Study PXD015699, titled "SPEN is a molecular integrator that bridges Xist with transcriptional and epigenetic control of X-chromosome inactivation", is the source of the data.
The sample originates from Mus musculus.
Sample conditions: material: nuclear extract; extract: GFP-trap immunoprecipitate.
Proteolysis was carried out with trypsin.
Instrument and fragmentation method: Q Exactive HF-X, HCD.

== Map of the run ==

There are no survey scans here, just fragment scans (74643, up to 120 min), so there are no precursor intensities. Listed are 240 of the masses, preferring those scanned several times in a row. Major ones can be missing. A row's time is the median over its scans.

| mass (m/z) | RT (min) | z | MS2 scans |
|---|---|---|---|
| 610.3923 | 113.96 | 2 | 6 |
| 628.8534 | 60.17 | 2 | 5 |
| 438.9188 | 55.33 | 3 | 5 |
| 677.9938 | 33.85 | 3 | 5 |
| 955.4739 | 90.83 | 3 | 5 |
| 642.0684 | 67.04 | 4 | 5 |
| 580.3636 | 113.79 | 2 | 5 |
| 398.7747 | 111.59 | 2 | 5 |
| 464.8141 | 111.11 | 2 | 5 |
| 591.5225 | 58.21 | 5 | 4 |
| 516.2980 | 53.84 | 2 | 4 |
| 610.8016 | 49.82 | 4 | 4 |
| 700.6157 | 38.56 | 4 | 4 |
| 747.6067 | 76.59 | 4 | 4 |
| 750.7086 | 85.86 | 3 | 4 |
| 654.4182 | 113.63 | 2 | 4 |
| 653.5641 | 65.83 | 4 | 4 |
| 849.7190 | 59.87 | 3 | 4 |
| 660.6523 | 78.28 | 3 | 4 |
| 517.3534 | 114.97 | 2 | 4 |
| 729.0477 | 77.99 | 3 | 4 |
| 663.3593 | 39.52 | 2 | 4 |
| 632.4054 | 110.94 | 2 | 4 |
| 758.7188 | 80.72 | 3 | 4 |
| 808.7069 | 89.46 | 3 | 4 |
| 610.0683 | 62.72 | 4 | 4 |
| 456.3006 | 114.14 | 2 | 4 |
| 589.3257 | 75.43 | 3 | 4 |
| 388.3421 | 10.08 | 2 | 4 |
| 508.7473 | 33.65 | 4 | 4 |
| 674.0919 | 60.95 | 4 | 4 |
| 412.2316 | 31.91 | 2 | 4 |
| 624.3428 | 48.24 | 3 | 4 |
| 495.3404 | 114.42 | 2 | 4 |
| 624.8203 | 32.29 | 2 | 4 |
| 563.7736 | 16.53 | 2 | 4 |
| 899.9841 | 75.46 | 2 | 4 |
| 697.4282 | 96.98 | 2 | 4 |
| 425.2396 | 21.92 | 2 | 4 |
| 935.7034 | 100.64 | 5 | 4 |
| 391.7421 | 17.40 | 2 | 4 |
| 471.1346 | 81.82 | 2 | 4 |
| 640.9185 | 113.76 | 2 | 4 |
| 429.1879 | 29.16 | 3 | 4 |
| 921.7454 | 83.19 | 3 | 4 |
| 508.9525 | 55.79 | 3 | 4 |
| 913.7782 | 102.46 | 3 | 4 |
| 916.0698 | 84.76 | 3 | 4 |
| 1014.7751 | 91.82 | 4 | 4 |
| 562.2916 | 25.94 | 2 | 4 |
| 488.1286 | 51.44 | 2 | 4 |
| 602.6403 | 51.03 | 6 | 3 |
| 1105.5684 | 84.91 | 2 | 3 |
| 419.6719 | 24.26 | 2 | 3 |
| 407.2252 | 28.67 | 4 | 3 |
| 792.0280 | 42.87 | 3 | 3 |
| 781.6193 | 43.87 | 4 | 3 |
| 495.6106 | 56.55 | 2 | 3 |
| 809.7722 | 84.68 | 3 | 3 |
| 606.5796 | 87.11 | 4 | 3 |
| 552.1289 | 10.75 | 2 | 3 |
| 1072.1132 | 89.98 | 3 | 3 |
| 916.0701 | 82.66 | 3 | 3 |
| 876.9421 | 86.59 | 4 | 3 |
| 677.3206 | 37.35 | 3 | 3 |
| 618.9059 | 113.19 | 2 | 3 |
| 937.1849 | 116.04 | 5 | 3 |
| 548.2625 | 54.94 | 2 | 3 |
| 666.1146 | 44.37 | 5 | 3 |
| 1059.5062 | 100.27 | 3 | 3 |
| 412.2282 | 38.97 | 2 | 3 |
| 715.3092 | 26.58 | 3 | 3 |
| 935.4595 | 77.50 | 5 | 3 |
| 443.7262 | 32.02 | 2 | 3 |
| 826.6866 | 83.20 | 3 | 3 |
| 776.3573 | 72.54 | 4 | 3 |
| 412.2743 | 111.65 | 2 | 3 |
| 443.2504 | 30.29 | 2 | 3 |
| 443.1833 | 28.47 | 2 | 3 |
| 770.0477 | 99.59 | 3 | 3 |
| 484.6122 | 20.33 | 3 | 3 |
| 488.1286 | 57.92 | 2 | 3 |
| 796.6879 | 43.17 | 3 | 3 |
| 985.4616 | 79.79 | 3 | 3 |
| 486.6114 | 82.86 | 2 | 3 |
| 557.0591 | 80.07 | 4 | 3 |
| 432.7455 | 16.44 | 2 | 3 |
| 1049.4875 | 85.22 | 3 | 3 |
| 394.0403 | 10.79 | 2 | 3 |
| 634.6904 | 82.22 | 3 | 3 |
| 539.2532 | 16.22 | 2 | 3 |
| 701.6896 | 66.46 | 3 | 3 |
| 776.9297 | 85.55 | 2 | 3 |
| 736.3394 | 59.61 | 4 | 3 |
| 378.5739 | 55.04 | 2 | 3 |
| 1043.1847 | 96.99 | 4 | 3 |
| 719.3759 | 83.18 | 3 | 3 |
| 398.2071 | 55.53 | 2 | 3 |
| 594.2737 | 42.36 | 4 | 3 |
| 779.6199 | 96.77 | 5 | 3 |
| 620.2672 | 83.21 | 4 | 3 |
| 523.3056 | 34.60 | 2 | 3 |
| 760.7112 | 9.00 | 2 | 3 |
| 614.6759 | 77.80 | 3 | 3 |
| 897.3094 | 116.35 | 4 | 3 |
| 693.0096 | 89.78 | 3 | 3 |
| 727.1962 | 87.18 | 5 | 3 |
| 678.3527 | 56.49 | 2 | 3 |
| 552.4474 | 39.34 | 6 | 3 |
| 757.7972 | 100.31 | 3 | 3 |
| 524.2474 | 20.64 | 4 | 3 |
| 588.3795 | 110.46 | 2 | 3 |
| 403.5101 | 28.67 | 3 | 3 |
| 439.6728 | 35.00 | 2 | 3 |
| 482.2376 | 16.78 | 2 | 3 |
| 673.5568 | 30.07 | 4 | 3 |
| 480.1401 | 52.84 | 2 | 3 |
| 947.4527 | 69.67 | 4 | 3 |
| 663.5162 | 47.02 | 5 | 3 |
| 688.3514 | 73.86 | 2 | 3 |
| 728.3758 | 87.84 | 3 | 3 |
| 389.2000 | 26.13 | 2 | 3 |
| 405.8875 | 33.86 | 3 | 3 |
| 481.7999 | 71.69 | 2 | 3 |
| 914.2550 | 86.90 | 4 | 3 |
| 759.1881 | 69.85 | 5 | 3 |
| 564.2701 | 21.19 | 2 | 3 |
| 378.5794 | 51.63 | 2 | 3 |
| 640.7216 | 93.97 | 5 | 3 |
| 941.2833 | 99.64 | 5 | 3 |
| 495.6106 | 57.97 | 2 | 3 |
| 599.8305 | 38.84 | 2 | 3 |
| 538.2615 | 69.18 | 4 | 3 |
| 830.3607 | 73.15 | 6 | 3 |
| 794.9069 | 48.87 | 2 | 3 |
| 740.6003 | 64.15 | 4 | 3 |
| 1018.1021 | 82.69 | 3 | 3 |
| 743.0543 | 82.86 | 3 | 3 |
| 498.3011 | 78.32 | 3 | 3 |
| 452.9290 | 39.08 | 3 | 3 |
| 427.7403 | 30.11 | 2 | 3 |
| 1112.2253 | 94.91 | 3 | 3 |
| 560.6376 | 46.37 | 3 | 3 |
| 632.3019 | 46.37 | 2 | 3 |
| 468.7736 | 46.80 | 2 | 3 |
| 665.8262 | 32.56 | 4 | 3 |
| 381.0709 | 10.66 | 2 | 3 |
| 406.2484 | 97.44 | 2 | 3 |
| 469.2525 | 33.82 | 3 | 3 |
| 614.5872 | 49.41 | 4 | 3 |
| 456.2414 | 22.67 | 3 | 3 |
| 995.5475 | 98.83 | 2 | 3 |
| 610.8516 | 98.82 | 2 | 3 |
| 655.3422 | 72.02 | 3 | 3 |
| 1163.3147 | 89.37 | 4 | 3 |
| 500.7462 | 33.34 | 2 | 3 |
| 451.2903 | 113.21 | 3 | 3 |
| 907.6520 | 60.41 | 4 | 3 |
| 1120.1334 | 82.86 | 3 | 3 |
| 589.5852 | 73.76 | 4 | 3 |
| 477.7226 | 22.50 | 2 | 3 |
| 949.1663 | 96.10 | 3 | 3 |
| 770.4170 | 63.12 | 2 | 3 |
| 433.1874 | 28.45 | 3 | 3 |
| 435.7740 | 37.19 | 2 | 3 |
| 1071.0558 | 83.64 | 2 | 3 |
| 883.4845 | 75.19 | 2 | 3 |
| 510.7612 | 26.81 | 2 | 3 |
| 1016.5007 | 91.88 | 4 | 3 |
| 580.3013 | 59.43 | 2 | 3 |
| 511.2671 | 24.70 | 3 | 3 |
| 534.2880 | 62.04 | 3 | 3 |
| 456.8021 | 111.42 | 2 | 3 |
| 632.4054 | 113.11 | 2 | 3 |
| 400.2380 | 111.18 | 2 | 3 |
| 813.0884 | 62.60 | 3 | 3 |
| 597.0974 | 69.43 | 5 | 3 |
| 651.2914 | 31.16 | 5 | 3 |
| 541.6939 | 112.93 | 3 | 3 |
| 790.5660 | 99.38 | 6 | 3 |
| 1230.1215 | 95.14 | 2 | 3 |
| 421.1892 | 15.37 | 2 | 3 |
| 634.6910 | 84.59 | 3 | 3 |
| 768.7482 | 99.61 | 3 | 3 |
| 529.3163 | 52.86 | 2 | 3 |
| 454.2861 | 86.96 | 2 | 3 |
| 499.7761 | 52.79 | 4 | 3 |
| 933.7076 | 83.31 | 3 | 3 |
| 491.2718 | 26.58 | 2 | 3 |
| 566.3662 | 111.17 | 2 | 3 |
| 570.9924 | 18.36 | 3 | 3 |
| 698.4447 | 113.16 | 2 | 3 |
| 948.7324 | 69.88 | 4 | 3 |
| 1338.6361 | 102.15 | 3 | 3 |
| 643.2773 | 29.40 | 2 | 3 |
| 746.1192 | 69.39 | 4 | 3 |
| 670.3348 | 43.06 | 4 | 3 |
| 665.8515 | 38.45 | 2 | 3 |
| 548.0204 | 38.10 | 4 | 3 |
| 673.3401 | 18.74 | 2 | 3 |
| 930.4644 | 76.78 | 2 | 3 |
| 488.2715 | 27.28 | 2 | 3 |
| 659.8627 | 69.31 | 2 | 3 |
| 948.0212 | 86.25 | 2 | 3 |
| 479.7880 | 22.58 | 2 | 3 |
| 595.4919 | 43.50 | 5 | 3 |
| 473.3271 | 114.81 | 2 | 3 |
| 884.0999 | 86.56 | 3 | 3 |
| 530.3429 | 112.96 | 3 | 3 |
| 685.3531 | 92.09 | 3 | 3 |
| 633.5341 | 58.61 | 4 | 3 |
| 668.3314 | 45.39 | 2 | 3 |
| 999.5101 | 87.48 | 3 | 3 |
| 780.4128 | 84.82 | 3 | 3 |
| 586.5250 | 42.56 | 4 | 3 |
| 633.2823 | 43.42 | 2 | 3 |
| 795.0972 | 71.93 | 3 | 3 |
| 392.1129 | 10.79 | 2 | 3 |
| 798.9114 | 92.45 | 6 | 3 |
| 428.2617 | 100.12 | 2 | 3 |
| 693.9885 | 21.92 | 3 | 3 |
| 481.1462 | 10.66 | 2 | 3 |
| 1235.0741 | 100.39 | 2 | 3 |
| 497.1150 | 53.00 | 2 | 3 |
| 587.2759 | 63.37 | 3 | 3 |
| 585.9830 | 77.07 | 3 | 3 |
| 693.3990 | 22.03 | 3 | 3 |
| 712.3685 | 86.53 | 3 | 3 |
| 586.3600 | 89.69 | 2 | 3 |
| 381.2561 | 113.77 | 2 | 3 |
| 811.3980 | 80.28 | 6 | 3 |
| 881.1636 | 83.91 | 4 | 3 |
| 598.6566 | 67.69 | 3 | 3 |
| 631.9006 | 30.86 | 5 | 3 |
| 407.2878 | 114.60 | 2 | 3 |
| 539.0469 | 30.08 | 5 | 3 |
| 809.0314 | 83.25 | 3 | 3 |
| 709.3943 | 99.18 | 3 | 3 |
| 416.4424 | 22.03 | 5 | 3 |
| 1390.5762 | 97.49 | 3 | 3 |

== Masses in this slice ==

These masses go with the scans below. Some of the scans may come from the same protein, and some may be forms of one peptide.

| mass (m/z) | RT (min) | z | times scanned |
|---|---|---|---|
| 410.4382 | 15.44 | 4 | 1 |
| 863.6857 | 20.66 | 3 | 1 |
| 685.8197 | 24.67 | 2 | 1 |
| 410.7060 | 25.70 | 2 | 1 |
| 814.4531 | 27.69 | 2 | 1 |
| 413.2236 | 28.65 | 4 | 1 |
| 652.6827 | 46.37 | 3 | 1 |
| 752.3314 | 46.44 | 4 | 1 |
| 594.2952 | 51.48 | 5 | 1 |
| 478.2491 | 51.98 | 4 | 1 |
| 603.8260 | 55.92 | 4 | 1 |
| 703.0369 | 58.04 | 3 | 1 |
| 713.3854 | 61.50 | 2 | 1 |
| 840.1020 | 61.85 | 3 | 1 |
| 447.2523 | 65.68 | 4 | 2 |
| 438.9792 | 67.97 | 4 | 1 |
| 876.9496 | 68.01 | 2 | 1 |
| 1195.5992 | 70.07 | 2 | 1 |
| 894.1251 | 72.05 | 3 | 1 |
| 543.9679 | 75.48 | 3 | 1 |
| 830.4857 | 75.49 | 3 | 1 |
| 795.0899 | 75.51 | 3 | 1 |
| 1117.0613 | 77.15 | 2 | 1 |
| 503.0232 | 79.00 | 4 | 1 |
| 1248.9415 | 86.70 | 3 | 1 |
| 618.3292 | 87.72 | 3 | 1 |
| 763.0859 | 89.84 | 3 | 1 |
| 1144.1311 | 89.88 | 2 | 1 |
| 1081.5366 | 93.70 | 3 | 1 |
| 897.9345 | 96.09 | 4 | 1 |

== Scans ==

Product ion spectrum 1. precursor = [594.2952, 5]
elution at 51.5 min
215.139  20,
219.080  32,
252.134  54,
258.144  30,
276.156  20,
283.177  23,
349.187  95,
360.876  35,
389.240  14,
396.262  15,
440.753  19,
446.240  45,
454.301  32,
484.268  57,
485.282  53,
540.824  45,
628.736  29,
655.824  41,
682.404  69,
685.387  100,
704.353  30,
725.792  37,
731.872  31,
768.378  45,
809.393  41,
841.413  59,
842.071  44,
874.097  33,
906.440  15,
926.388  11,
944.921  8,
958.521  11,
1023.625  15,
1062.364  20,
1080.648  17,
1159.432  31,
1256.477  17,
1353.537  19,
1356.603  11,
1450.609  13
Best hit: GPPPPPGDENREMDDPSVGPKIPQALEK
Confidence: fairly high
Protein: Splicing factor 3B subunit 2 (Sf3b2, Q3UJB0)
Ion assignments:
252.13	b3
258.14	y2-H2O
276.16	y2
283.18	internal GPK
349.19	b4
389.24	y3
396.26	internal GPKI
446.24	b5
540.82	y10 2+
682.40	y13 2+
685.39	y6
841.41	y23 3+
1023.63	y9
1080.65	y10
1356.60	b13-H2O

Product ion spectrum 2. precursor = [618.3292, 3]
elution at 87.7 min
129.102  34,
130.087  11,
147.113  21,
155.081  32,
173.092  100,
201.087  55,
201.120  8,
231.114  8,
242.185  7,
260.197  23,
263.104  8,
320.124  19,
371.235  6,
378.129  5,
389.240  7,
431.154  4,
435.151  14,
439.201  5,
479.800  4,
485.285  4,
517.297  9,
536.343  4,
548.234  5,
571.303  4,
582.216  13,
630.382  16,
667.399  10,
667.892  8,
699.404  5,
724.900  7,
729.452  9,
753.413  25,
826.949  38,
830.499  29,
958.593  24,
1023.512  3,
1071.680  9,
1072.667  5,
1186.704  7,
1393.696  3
Best hit: AEFGDFDIKTVLQEIK
Confidence: high
Protein: PHD finger protein 6 (Phf6, Q9D4J7)
Ion assignments:
129.10	y1-H2O
130.09	y1-NH3
147.11	y1
173.09	a2
201.09	b2
242.19	y2-H2O
260.20	y2
263.10	internal DF
320.12	internal FGD
378.13	internal DFD
389.24	y3
435.15	internal GDFD
479.80	y8 2+
517.30	y4
536.34	y9 2+
630.38	y5
724.90	y12 2+
729.45	y6
753.41	y13 2+
826.95	y14 2+
830.50	y7
958.59	y8
1071.68	y9
1186.70	y10

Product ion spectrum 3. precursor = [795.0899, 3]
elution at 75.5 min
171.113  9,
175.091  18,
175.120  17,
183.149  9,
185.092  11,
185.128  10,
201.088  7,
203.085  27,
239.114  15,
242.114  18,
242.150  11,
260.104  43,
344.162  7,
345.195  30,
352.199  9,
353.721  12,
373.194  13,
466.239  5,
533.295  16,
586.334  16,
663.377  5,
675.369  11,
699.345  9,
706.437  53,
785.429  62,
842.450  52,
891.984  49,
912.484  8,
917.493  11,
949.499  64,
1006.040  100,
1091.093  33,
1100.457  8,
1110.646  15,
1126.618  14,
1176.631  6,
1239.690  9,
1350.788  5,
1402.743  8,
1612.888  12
Best hit: MAGILDVNPFSGSPQSPQLIRR
Confidence: fairly high
Protein: Nucleoporin NDC1 (Ndc1, Q8VCB1)
Ion assignments:
171.11	internal GI
175.09	a2
175.12	y1
185.09	internal SP
203.09	b2
242.11	internal GSP
242.15	internal QL
260.10	b3
345.20	a4
373.19	b4
785.43	y14 2+
842.45	y15 2+
891.98	y16 2+
949.50	y17 2+
1006.04	y18 2+
1091.09	y20 2+
1126.62	y21 2+

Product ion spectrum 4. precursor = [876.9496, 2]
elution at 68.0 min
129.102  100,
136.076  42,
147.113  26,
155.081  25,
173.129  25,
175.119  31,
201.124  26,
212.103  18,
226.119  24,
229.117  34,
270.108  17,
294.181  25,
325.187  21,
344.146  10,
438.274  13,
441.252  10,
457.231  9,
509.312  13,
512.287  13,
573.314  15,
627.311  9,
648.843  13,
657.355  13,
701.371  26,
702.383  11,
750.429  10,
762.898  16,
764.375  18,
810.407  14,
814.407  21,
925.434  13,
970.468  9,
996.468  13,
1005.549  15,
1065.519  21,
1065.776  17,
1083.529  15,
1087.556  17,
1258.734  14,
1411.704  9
Best hit: IDIDYQKLHDAFFK
Confidence: high
Protein: Splicing factor 3B subunit 2 (Sf3b2, Q3UJB0)
Ion assignments:
129.10	y1-H2O
136.08	imm. Y
147.11	y1
201.12	a2
229.12	b2
294.18	y2
344.15	internal DID
441.25	y3
457.23	b4
512.29	y4
627.31	y5
648.84	y10 2+
762.90	y12 2+
764.38	y6
1005.55	y8
1411.70	y11

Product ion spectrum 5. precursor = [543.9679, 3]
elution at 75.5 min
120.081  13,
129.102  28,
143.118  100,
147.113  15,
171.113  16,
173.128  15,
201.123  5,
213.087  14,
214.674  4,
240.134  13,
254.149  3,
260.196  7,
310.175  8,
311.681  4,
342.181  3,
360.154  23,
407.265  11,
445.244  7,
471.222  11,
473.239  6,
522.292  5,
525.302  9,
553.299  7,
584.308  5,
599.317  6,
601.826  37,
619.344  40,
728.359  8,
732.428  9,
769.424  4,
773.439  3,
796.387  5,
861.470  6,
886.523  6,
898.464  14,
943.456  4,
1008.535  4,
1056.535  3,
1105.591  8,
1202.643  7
Best hit: GIEKPPFELPDFIK
Confidence: high
Protein: Splicing factor 3B subunit 2 (Sf3b2, Q3UJB0)
Ion assignments:
120.08	imm. F
129.10	y1-H2O
143.12	a2
147.11	y1
171.11	b2
213.09	internal PD
254.15	b5-H2O 2+
260.20	y2
310.18	y5 2+
311.68	b6 2+
342.18	internal PPF
360.15	internal PDF
407.27	y3
471.22	internal PPFE
473.24	internal LPDF
522.29	y4
525.30	b5
553.30	y9 2+
584.31	internal PPFEL
601.83	y10 2+
619.34	y5
732.43	y6
769.42	b7
861.47	y7
898.46	b8
1008.54	y8
1105.59	y9
1202.64	y10

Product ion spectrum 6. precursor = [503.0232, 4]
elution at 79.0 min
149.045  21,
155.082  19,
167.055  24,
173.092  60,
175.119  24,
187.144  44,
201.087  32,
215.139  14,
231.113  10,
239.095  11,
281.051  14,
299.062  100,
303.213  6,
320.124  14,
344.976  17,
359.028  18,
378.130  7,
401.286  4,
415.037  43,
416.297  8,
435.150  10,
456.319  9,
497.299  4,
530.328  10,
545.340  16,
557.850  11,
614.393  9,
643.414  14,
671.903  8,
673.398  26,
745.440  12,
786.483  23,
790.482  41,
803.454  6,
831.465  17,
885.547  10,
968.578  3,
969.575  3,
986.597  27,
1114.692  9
Against scan 2, this peptide measures about 156.10 Da heavier. The peaks in common include scan 2's b2. Moved by the same mass: scan 2's y1 to 303.21 (y2 here), y2 to 416.30 (y3 here), y3 to 545.34 (y4 here), y4 to 673.40 (y5 here), y5 to 786.48 (y6 here).
Best hit: AEFGDFDIKTVLQEIKR
Confidence: high
Protein: PHD finger protein 6 (Phf6, Q9D4J7)
Ion assignments:
173.09	a2
175.12	y1
201.09	b2
303.21	y2
320.12	internal FGD
378.13	internal DFD
416.30	y3
435.15	internal GDFD
497.30	y12 3+
545.34	y4
557.85	y9 2+
614.39	y10 2+
671.90	y11 2+
673.40	y5
745.44	y12 2+
786.48	y6
831.47	y14 2+
885.55	y7
969.58	y8-NH3
986.60	y8
1114.69	y9
Looks chimeric with: TLFLELIR, charge 2, m/z 502.81; its peaks: b2 215.14, y3 401.29, y4 530.33, y5 643.41, y6 790.48

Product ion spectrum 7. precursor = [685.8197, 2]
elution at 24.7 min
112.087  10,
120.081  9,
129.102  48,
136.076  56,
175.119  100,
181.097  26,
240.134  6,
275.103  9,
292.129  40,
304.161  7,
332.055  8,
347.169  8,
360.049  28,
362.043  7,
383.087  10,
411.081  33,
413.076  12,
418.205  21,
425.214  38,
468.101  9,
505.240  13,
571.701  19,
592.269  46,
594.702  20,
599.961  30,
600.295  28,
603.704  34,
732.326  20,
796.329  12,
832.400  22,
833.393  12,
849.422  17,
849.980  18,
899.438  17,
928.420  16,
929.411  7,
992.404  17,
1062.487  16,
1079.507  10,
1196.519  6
Best hit: YQTEPYERER
Confidence: fairly high
Protein: Peptidyl-prolyl cis-trans isomerase-like 4 (Ppil4, Q9CXG3)
Ion assignments:
112.09	imm. R-NH3
136.08	imm. Y
175.12	y1
275.10	b2-NH3
292.13	b2
304.16	y2
425.21	y6 2+
832.40	y6-NH3
849.42	y6
1062.49	y8-NH3
1079.51	y8
1196.52	b9

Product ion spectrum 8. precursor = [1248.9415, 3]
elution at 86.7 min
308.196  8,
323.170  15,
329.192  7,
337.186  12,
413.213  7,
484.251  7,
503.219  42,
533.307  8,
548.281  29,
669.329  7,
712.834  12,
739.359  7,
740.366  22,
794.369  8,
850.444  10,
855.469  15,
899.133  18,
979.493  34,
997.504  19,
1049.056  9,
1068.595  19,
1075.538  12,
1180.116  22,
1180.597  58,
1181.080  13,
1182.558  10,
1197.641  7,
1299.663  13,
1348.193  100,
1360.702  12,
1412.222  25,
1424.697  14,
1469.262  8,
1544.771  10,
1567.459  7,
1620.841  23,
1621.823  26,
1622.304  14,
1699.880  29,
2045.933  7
Best hit: SRGSDPPAADVEIEYVTEEPEIYEPNFIFFKR
Confidence: fairly high
Protein: Splicing factor 3B subunit 2 (Sf3b2, Q3UJB0)
Ion assignments:
337.19	internal PPAA
503.22	b5
712.83	b14 2+
794.37	b15 2+
850.44	y13 2+
979.49	y15 2+
1068.60	y8
1180.60	y9-NH3
1197.64	y9
1360.70	y10
1699.88	y13
2045.93	b19

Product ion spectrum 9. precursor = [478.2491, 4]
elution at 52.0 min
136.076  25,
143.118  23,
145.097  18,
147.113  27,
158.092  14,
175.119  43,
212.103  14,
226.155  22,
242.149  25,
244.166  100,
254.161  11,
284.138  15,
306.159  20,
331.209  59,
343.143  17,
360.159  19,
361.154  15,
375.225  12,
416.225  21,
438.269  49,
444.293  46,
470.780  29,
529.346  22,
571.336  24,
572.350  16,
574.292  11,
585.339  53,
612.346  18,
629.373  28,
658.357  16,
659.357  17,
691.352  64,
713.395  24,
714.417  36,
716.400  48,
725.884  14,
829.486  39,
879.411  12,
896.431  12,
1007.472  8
Best hit: MGTAVPRPPQDMGQLGVR
Confidence: fairly high
Protein: Splicing factor 3B subunit 2 (Sf3b2, Q3UJB0)
Ion assignments:
158.09	y1-NH3
175.12	y1
331.21	y3
343.14	b4-H2O
361.15	b4
444.29	y4
572.35	y5
612.35	y6-NH3
629.37	y6
691.35	internal PRPPQD
725.88	y13 2+

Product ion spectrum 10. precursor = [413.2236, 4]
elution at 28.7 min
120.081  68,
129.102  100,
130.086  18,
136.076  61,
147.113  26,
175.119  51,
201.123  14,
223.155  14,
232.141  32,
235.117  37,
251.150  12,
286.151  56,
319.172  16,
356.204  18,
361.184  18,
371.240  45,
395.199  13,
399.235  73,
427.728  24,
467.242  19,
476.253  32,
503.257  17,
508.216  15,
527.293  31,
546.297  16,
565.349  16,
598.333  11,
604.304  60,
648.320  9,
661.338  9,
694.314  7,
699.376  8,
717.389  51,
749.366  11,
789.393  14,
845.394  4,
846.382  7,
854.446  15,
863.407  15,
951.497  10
Best hit: REIAGATPHITAAEGR
Confidence: high
Protein: MICOS complex subunit Mic60 (Immt, Q8CAQ8)
Ion assignments:
175.12	y1
223.16	internal HI-CO
232.14	y2
235.12	internal PH
251.15	internal HI
286.15	b2
361.18	y3
371.24	a3
399.24	b3
427.73	y8 2+
476.25	y9 2+
503.26	y5
527.29	b5
598.33	b6
604.30	y6
699.38	b7
717.39	y7
854.45	y8
951.50	y9

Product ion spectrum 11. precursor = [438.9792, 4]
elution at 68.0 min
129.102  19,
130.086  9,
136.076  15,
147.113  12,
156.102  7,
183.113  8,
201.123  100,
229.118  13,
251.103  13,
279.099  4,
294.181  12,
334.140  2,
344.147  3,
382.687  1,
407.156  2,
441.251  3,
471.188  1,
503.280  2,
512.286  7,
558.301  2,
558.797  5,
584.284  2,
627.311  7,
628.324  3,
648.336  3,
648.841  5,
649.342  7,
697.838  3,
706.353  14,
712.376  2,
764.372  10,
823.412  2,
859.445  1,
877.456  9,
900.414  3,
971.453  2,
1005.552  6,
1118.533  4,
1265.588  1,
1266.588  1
Same neutral mass as scan 4, in a different charge state and at about the same time. Shared peaks include that scan's y1, y2, y3, y4, y5, y6, y8 and y10 2+.
Best hit: IDIDYQKLHDAFFK
Confidence: high
Protein: Splicing factor 3B subunit 2 (Sf3b2, Q3UJB0)
Ion assignments:
129.10	y1-H2O
130.09	y1-NH3
136.08	imm. Y
147.11	y1
201.12	a2
229.12	b2
251.10	internal DY-CO
279.10	internal DY
294.18	y2
334.14	internal DAF
344.15	internal DID
382.69	y6 2+
407.16	internal DYQ
441.25	y3
503.28	y8 2+
512.29	y4
558.30	y9-H2O 2+
558.80	y9-NH3 2+
627.31	y5
648.84	y10 2+
649.34	y10 2+ 13C
697.84	y11-NH3 2+
706.35	y11 2+
764.37	y6
859.45	y7-H2O
877.46	y7
1005.55	y8

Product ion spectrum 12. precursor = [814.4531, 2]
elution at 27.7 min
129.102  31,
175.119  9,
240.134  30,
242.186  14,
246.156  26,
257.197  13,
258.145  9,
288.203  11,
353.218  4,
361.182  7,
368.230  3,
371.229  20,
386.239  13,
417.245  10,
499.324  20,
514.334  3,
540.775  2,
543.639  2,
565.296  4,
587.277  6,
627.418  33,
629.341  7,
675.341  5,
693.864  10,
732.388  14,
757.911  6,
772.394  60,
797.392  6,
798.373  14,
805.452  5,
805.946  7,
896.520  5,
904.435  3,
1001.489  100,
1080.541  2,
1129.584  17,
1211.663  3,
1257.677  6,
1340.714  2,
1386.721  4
Best hit: LKEKKPGDLSDELR
Confidence: high
Protein: Splicing factor 3B subunit 2 (Sf3b2, Q3UJB0)
Ion assignments:
175.12	y1
240.13	internal KE-H2O
242.19	b2
257.20	internal KK
258.15	internal KE
288.20	y2
353.22	b3-H2O
368.23	internal KEK-H2O
371.23	b3
386.24	internal KEK
417.25	y3
499.32	b4
514.33	internal KEKK
565.30	y10 2+
627.42	b5
629.34	y11 2+
693.86	y12 2+
732.39	y6
757.91	y13 2+
805.45	precursor-H2O 2+
805.95	precursor-NH3 2+
896.52	b8
904.44	y8
1001.49	y9
1129.58	y10
1211.66	b11
1257.68	y11
1340.71	b12
1386.72	y12

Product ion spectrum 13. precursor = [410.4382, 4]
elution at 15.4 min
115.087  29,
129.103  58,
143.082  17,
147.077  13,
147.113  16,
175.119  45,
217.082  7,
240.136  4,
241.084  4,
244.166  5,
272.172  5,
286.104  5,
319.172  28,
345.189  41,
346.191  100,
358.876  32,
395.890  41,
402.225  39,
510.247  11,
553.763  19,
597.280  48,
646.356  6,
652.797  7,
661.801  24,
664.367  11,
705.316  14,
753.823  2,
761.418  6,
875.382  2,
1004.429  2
Best hit: AASSESSGDREKDSGR
Confidence: high
Protein: Splicing factor 3B subunit 2 (Sf3b2, Q3UJB0)
Ion assignments:
115.09	a2
143.08	b2
175.12	y1
319.17	y3
510.25	y9 2+
553.76	y10 2+
597.28	y11 2+
652.80	y12-H2O 2+
661.80	y12 2+
705.32	y13 2+

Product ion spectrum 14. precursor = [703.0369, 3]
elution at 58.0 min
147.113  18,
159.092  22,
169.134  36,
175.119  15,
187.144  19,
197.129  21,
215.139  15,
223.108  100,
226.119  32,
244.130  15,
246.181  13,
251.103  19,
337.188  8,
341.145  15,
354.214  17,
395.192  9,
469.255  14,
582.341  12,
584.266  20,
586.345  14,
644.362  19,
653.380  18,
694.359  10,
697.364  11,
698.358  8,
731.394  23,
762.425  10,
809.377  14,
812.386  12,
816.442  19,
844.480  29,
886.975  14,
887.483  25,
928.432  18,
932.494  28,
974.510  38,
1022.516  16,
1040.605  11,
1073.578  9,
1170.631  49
Best hit: KDPNEPQKPVSAYALFFR
Confidence: high
Protein: TOX high mobility group box family member 4 (Tox4, Q8BU11) (or a close relative)
Ion assignments:
169.13	internal PV-CO
175.12	y1
197.13	internal PV
226.12	b2-H2O
244.13	b2
341.15	internal PNE
354.21	internal PQK
469.26	y3
582.34	y4
584.27	b5
653.38	y5
697.36	precursor-NH3 3+
762.43	y13 2+
809.38	b7
816.44	y6
887.48	y7
932.49	y16 2+
974.51	y8
1073.58	y9
1170.63	y10
Looks chimeric with: TLVNKEEPPKELPPAEPVLSPLEGTK, charge 4, m/z 703.89; its peaks: y1 147.11, b2 215.14, y6 644.36, y7 731.39, y8 844.48, y10 1040.61

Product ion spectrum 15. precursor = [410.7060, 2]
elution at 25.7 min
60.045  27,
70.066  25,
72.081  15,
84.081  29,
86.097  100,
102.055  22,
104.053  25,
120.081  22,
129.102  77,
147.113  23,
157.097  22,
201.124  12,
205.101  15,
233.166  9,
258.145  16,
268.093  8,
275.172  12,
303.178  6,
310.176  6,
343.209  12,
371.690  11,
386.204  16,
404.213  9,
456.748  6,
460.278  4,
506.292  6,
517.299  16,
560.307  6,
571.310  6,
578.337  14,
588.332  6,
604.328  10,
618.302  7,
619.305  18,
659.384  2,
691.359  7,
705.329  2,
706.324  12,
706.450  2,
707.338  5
Best hit: [Acetyl]-SSSIEQK
Confidence: high
Protein: PHD finger protein 6 (Phf6, Q9D4J7)
Ion assignments:
60.05	imm. S
84.08	imm. K-NH3
86.10	imm. L/I
102.06	a1
129.10	y1-H2O
147.11	y1
258.15	y2-NH3
275.17	y2
386.20	y3-H2O
404.21	y3
517.30	y4
604.33	y5
691.36	y6

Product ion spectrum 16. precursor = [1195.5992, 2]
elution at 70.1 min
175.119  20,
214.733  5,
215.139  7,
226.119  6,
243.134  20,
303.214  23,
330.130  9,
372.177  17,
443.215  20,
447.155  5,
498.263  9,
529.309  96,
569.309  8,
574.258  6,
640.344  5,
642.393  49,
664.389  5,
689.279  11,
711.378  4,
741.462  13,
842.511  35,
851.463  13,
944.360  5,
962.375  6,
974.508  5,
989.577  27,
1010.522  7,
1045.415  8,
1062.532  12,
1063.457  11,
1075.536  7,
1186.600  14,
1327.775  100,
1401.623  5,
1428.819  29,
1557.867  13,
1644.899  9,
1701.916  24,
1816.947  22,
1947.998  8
Best hit: IEEAMDGSETPQLFTVLPEKR
Confidence: high
Protein: Splicing factor 3B subunit 2 (Sf3b2, Q3UJB0)
Ion assignments:
175.12	y1
215.14	a2
226.12	internal PQ
243.13	b2
303.21	y2
330.13	internal EEA
372.18	b3
443.22	b4
447.16	internal EAMD
529.31	y4
574.26	b5
642.39	y5
664.39	y11 2+
689.28	b6
741.46	y6
842.51	y7
851.46	y15 2+
944.36	b9-H2O
962.38	b9
989.58	y8
1045.42	b10-H2O
1186.60	precursor-H2O 2+
1327.78	y11
1401.62	b13
1428.82	y12
1557.87	y13
1644.90	y14
1701.92	y15
1816.95	y16
1948.00	y17

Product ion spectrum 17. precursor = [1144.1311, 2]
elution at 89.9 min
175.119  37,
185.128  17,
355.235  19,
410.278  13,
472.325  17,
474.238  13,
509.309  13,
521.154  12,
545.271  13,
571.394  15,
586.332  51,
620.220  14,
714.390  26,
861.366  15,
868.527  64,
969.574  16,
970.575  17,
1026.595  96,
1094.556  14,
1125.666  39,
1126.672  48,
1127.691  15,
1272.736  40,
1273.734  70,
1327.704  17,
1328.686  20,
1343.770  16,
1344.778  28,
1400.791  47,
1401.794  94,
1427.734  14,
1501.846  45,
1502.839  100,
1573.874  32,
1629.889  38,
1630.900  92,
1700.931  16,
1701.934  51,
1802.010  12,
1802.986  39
Best hit: ALIGMTAGATGAFVGTPAEVALIR
Confidence: high
Protein: Mitochondrial 2-oxoglutarate/malate carrier protein (Slc25a11, Q9CR62)
Ion assignments:
175.12	y1
185.13	b2
355.24	b4
472.33	y4
571.39	y5
868.53	y8
969.57	y9
970.58	y9 13C
1026.60	y10
1125.67	y11
1126.67	y11 13C
1272.74	y12
1343.77	y13
1400.79	y14
1501.85	y15
1629.89	y17
1700.93	y18

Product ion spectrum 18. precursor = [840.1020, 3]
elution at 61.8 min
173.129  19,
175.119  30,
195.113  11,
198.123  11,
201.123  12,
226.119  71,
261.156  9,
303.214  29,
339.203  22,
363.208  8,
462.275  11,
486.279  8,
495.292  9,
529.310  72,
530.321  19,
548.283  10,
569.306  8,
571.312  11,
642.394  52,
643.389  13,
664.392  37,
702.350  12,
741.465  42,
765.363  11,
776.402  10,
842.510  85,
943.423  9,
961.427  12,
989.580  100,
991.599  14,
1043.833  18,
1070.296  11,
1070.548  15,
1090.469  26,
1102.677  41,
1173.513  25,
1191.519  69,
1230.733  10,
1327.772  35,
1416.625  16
Relative to scan 16, the neutral mass is about 128.10 Da heavier. Recurring here: that scan's y2, y4, y5, y6, y7, y8, y11 and y11 2+. Shifted by that mass: scan 16's b4 to 571.31 (b5 here), b5 to 702.35 (b6 here), b9 to 1090.47 (b10 here).
Best hit: KIEEAMDGSETPQLFTVLPEKR
Confidence: high
Protein: Splicing factor 3B subunit 2 (Sf3b2, Q3UJB0)
Ion assignments:
173.13	internal TV-CO
175.12	y1
198.12	internal PQ-CO
201.12	internal TV
226.12	internal PQ
303.21	y2
339.20	internal PQL
495.29	y8 2+
529.31	y4
571.31	b5
642.39	y5
664.39	y11 2+
702.35	b6
741.47	y6
765.36	b14 2+
842.51	y7
943.42	b9-H2O
961.43	b9
989.58	y8
1090.47	b10
1173.51	b11-H2O
1191.52	b11
1230.73	y10
1327.77	y11
1416.63	b13

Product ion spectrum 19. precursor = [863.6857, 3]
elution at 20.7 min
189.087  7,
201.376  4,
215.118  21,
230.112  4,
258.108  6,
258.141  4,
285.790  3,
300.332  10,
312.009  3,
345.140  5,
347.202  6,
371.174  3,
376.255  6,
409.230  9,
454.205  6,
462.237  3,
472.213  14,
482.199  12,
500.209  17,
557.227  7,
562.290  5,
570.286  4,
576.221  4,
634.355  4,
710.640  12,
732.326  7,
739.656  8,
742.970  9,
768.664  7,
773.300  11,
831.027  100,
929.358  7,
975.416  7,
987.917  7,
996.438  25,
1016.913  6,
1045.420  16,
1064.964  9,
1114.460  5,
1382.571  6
Best hit: STSSHGTDEMESSSYRDRS[Phospho]PHR
Confidence: medium
Protein: PHD finger protein 6 (Phf6, Q9D4J7), if the peptide is right
Ion assignments:
189.09	b2
258.11	b3-H2O
345.14	b4-H2O
409.23	y3
472.21	a5
482.20	b5-H2O
500.21	b5
557.23	b6
576.22	y4
634.36	y5-H3PO4
732.33	y5
773.30	b8
831.03	precursor-H3PO4 3+
929.36	b17 2+
996.44	y17-H3PO4 2+
1016.91	y16 2+
1045.42	y17 2+
1064.96	y18-H3PO4 2+

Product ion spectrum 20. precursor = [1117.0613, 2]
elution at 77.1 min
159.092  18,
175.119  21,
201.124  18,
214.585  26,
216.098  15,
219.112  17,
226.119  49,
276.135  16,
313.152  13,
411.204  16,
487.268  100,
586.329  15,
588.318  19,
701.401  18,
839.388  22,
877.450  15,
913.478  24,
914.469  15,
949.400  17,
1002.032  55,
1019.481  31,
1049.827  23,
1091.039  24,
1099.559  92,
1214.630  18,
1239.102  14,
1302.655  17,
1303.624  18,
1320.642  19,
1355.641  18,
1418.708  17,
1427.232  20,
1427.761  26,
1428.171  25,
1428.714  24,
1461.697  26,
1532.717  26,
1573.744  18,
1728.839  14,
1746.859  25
Best hit: DDFRKELDSITPDITPGWK
Confidence: fairly high
Protein: MICOS complex subunit Mic60 (Immt, Q8CAQ8)
Ion assignments:
159.09	imm. W
201.12	internal SI
487.27	y4
588.32	y5
701.40	y6
913.48	y8
1002.03	y17 2+
1019.48	b8
1214.63	y11
1303.62	b11-NH3
1320.64	b11
1532.72	b13
1728.84	b15-H2O
1746.86	b15

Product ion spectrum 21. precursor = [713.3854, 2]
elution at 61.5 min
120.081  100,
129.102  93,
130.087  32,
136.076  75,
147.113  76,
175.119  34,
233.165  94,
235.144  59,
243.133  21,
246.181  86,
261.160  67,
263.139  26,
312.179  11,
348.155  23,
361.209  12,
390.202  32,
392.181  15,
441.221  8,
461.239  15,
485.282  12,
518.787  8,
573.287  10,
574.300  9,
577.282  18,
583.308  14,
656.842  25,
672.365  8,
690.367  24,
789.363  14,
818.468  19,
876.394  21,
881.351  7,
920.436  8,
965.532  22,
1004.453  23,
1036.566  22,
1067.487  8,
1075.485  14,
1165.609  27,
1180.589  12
Best hit: IFEAFKLTDDVK
Confidence: high
Protein: Splicing factor 3B subunit 2 (Sf3b2, Q3UJB0)
Ion assignments:
120.08	imm. F
129.10	y1-H2O
130.09	y1-NH3
147.11	y1
233.17	a2
246.18	y2
261.16	b2
348.16	internal FEA
361.21	y3
390.20	b3
461.24	b4
518.79	y9 2+
574.30	y10-H2O 2+
577.28	y5
583.31	y10 2+
656.84	y11 2+
690.37	y6
818.47	y7
965.53	y8
1036.57	y9
1165.61	y10
1180.59	b10

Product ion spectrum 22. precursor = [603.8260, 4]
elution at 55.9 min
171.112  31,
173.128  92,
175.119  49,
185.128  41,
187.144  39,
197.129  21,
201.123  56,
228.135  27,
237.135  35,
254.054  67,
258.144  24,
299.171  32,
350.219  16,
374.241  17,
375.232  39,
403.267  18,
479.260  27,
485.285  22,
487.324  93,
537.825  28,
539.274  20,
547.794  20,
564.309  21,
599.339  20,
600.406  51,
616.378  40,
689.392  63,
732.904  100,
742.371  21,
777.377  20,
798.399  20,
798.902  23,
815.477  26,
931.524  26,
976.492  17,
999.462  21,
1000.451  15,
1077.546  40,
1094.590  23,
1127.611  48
Best hit: GLQVGQTSTATIQPSQQAQIVTR
Confidence: fairly high
Protein: TOX high mobility group box family member 4 (Tox4, Q8BU11)
Ion assignments:
171.11	b2
175.12	y1
299.17	b3
375.23	y3
564.31	y10 2+
599.34	y5-NH3
616.38	y5
815.48	y7
1127.61	y10

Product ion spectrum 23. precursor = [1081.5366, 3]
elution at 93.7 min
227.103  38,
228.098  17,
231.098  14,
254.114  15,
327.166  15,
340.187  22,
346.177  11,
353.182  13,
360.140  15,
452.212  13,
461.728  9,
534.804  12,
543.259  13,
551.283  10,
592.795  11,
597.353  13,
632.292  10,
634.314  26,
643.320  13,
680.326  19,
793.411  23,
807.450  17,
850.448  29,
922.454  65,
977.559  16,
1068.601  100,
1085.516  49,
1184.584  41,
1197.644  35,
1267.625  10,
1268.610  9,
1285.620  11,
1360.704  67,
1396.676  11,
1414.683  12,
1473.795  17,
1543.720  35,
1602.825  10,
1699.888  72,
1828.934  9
Relative to scan 8, the neutral mass is about 502.21 Da lighter. Recurring here: that scan's y8, y9, y10, y13 and y13 2+. Shifted by that mass: that scan's b19 to 1543.72 (b14 here).
Best hit: PPAADVEIEYVTEEPEIYEPNFIFFKR
Confidence: high
Protein: Splicing factor 3B subunit 2 (Sf3b2, Q3UJB0)
Ion assignments:
227.10	internal EP
231.10	internal TE
340.19	internal PEI
360.14	internal TEE
452.21	b5
534.80	y8 2+
551.28	b6
597.35	y4
632.29	internal PEIYE
680.33	b7
793.41	b8
850.45	y13 2+
922.45	b9
1068.60	y8
1085.52	b10
1184.58	b11
1197.64	y9
1267.63	b12-H2O
1360.70	y10
1396.68	b13-H2O
1414.68	b13
1473.80	y11
1543.72	b14
1602.83	y12
1699.89	y13
1828.93	y14

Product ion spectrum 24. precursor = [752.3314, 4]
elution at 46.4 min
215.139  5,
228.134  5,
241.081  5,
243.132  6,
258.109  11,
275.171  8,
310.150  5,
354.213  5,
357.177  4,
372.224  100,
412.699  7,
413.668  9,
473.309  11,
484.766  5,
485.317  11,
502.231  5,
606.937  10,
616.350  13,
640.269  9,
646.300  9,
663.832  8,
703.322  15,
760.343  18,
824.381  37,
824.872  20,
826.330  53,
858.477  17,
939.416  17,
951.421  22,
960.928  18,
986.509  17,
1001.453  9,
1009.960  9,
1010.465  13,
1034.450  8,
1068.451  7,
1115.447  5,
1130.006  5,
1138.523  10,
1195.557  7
Best hit: TAHNSEADLEESFNEHELEPSS[Phospho]PKTK
Confidence: medium
Lower-ranked matches: TAHNSEADLEESFNEHELEPS[Phospho]SPKTK (very low)
The fragments leave the site open.
Protein: PHD finger protein 6 (Phf6, Q9D4J7)
Ion assignments (best match):
310.15	b3
412.70	y7 2+
413.67	b8 2+
473.31	y4
484.77	y9-H3PO4 2+
640.27	b6
824.38	y7
826.33	b8
939.42	b9
960.93	y16-H2O 2+
1034.45	y17 2+
1068.45	b10
1195.56	y10

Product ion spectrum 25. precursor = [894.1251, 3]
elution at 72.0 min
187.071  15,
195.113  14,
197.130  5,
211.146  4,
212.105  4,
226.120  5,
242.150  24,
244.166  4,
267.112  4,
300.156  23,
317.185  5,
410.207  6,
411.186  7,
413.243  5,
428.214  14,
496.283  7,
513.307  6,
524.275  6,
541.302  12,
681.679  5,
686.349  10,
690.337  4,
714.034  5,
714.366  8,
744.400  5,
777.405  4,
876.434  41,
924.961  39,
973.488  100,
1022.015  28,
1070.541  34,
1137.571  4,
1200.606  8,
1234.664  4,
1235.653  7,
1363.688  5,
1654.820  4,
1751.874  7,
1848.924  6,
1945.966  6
Best hit: GELQLPPPPPPGHYGAWAAQELQAR
Confidence: high
Protein: Splicing factor 3B subunit 2 (Sf3b2, Q3UJB0)
Ion assignments:
187.07	b2
195.11	internal PP
211.15	internal LP
242.15	internal LQ
300.16	b3
410.21	b4-H2O
411.19	b4-NH3
428.21	b4
513.31	a5
524.28	b5-NH3
541.30	b5
744.40	y6
876.43	y16 2+
924.96	y17 2+
973.49	y18 2+
1022.02	y19 2+
1070.54	y20 2+
1200.61	y11
1363.69	y12
1654.82	y15
1751.87	y16
1848.92	y17
1945.97	y18

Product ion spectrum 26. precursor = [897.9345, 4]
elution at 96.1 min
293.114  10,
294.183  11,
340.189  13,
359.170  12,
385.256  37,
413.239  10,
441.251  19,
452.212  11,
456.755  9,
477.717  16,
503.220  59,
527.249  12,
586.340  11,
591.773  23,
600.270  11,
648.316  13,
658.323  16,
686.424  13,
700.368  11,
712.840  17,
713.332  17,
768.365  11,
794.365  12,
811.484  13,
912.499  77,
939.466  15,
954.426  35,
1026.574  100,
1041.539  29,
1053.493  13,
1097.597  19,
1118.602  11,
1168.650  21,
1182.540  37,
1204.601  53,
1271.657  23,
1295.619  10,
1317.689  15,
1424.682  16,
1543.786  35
Relative to scan 8, this peptide measures about 156.09 Da lighter. Shared peaks include scan 8's b5, b14 2+ and b15 2+. Shifted by that mass: that scan's y8 to 912.50 (y7 here), y9 to 1041.54 (y8 here), y10 to 1204.60 (y9 here), y13 to 1543.79 (y12 here).
Best hit: SRGSDPPAADVEIEYVTEEPEIYEPNFIFFK
Confidence: high
Protein: Splicing factor 3B subunit 2 (Sf3b2, Q3UJB0)
Ion assignments:
293.11	internal EY
294.18	y2
340.19	internal PEI
359.17	internal PNF
441.25	y3
452.21	internal PPAAD
456.76	y7 2+
477.72	b10 2+
503.22	b5
527.25	b11 2+
591.77	b12 2+
600.27	b6
648.32	b13 2+
712.84	b14 2+
768.37	b8
794.37	b15 2+
912.50	y7
954.43	b10
1041.54	y8
1053.49	b11
1182.54	b12
1204.60	y9
1295.62	b13
1317.69	y10
1424.68	b14
1543.79	y12

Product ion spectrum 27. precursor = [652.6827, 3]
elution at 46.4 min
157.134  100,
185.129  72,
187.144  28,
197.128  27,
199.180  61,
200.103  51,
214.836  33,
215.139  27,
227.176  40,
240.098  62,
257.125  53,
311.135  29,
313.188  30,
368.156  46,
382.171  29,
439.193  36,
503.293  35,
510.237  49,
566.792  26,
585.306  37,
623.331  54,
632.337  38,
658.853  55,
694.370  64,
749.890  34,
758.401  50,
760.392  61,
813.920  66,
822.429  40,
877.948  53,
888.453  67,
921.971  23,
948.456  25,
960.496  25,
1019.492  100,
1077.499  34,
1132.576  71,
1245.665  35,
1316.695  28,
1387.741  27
Best hit: LAQQQAALLMQQEERAK
Confidence: high
Protein: Splicing factor 3B subunit 2 (Sf3b2, Q3UJB0)
Ion assignments:
157.13	a2
185.13	b2
199.18	internal LL-CO
200.10	internal AQ
227.18	internal LL
257.13	internal QQ
313.19	b3
503.29	y4
566.79	y9 2+
623.33	y10 2+
632.34	y5
658.85	y11 2+
694.37	y12 2+
749.89	y13-NH3 2+
758.40	y13 2+
760.39	y6
813.92	y14-NH3 2+
822.43	y14 2+
877.95	y15-NH3 2+
888.45	y7
921.97	y16 2+
1019.49	y8
1132.58	y9
1245.67	y10
1316.70	y11
1387.74	y12

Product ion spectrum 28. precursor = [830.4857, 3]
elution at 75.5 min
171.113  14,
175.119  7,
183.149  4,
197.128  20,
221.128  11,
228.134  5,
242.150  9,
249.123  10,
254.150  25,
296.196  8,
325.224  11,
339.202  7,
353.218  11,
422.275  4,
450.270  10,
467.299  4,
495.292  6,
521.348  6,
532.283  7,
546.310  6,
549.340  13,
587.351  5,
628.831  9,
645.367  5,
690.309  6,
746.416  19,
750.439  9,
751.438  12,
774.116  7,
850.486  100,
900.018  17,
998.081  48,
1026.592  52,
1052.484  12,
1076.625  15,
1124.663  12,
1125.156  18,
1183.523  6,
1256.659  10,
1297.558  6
Best hit: VAAPVGPVVPTPTVLPMGAPVPR[Methyl]PR
Confidence: very low
Protein: Splicing factor 3B subunit 2 (Sf3b2, Q3UJB0), if the peptide is right
Ion assignments:
171.11	b2
175.12	y1
197.13	internal PV
242.15	b3
254.15	internal PVG
296.20	internal PVV
339.20	b4
353.22	internal VGPV
450.27	internal PVGPV
467.30	a6
495.29	b6
546.31	y10 2+
549.34	internal PVGPVV
751.44	y14 2+
850.49	y16 2+
900.02	y17 2+
998.08	y19 2+
1026.59	y20 2+
1124.66	y22 2+
1125.16	y22 2+ 13C

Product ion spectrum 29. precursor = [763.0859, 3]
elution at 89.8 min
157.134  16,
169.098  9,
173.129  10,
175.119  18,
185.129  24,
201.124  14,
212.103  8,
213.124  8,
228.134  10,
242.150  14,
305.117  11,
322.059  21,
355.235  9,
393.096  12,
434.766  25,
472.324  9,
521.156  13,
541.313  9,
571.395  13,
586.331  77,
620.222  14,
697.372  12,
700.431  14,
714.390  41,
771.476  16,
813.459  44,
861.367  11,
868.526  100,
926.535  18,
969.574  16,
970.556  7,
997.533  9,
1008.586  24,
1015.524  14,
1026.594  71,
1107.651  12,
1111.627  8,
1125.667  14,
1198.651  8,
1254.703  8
The same neutral mass as scan 17, in a different charge state and at about the same time. Shared peaks include that scan's b4, y1, y4, y5, y8, y9, y10 and y11.
Best hit: ALIGMTAGATGAFVGTPAEVALIR
Confidence: high
Protein: Mitochondrial 2-oxoglutarate/malate carrier protein (Slc25a11, Q9CR62)
Ion assignments:
157.13	a2
169.10	internal PA
175.12	y1
185.13	b2
355.24	b4
434.77	y8 2+
472.32	y4
571.40	y5
697.37	b8-H2O
700.43	y6
771.48	y7
868.53	y8
969.57	y9
1008.59	y10-H2O
1015.52	b12
1026.59	y10
1107.65	y11-H2O
1125.67	y11

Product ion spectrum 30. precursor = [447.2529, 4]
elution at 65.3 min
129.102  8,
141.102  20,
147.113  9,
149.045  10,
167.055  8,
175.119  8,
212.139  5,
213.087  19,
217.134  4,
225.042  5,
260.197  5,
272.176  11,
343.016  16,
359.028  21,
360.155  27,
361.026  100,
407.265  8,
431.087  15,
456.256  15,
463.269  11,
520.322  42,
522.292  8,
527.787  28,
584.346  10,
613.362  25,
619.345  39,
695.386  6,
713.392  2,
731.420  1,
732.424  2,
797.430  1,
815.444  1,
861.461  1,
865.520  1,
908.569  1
Against scan 5, this peptide measures about 156.10 Da heavier. Shared peaks include that scan's y1, y2, y3, y4, y5 and y6.
Best hit: RGIEKPPFELPDFIK
Confidence: high
Protein: Splicing factor 3B subunit 2 (Sf3b2, Q3UJB0)
Ion assignments:
129.10	y1-H2O
147.11	y1
260.20	y2
360.16	internal PDF
407.27	y3
456.26	b4
463.27	b8 2+
522.29	y4
527.79	b9 2+
584.35	b5
619.35	y5
732.42	y6
815.44	y14 2+

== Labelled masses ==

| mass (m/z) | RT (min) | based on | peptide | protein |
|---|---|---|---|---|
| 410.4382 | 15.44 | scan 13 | AASSESSGDREKDSGR | Sf3b2 |
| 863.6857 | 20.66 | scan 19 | STSSHGTDEMESSSYRDRS[Phospho]PHR (uncertain) | Phf6, if the peptide is right |
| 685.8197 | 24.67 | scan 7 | YQTEPYERER | Ppil4 |
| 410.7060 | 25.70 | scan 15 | [Acetyl]-SSSIEQK | Phf6 |
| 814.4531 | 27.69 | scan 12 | LKEKKPGDLSDELR | Sf3b2 |
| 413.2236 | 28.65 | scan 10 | REIAGATPHITAAEGR | Immt |
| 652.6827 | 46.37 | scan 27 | LAQQQAALLMQQEERAK | Sf3b2 |
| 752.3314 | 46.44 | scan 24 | TAHNSEADLEESFNEHELEPSS[Phospho]PKTK (site uncertain) | Phf6 |
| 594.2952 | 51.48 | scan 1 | GPPPPPGDENREMDDPSVGPKIPQALEK | Sf3b2 |
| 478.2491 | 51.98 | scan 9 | MGTAVPRPPQDMGQLGVR | Sf3b2 |
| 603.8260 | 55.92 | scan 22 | GLQVGQTSTATIQPSQQAQIVTR | Tox4 |
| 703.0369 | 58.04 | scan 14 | KDPNEPQKPVSAYALFFR | Tox4 (or a close relative) |
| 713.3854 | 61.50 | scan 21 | IFEAFKLTDDVK | Sf3b2 |
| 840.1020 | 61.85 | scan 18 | KIEEAMDGSETPQLFTVLPEKR | Sf3b2 |
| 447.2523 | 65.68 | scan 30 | RGIEKPPFELPDFIK | Sf3b2 |
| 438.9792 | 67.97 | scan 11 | IDIDYQKLHDAFFK | Sf3b2 |
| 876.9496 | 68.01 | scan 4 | IDIDYQKLHDAFFK | Sf3b2 |
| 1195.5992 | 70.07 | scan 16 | IEEAMDGSETPQLFTVLPEKR | Sf3b2 |
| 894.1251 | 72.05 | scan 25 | GELQLPPPPPPGHYGAWAAQELQAR | Sf3b2 |
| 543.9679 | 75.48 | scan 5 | GIEKPPFELPDFIK | Sf3b2 |
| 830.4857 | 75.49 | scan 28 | VAAPVGPVVPTPTVLPMGAPVPR[Methyl]PR (only a guess) | Sf3b2, if the peptide is right |
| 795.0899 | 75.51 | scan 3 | MAGILDVNPFSGSPQSPQLIRR | Ndc1 |
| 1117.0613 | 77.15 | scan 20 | DDFRKELDSITPDITPGWK | Immt |
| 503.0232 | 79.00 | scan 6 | AEFGDFDIKTVLQEIKR | Phf6 |
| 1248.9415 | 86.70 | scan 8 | SRGSDPPAADVEIEYVTEEPEIYEPNFIFFKR | Sf3b2 |
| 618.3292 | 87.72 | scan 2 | AEFGDFDIKTVLQEIK | Phf6 |
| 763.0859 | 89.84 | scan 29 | ALIGMTAGATGAFVGTPAEVALIR | Slc25a11 |
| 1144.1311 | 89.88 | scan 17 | ALIGMTAGATGAFVGTPAEVALIR | Slc25a11 |
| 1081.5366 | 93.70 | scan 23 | PPAADVEIEYVTEEPEIYEPNFIFFKR | Sf3b2 |
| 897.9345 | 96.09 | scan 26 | SRGSDPPAADVEIEYVTEEPEIYEPNFIFFK | Sf3b2 |

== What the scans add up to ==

- Scans 1, 4, 5, 8, 9, 11, 12, 13, 16, 18, 21, 23, 25, 26, 27 and 30: 15 peptides of Splicing factor 3B subunit 2 (Sf3b2, Q3UJB0). These scans cover residues 11-35, 149-165, 182-199, 231-258, 324-383, 498-512, 547-560, 584-597 and 753-774 of its 878 residues. Scan 28 may belong here too.
- Scans 2, 6, 15 and 24: 4 peptides of PHD finger protein 6 (Phf6, Q9D4J7). These scans cover residues 2-8, 134-159 and 258-274 of its 364 residues. Scan 19 may belong here too.
- Scans 10 and 20: 2 peptides of MICOS complex subunit Mic60 (Immt, Q8CAQ8). These scans cover residues 314-329 and 366-384 of its 757 residues.
- Scans 14 and 22: 2 peptides of TOX high mobility group box family member 4 (Tox4, Q8BU11). These scans cover residues 218-235 and 399-421 of its 619 residues. 1 of the peptides could also come from a close relative.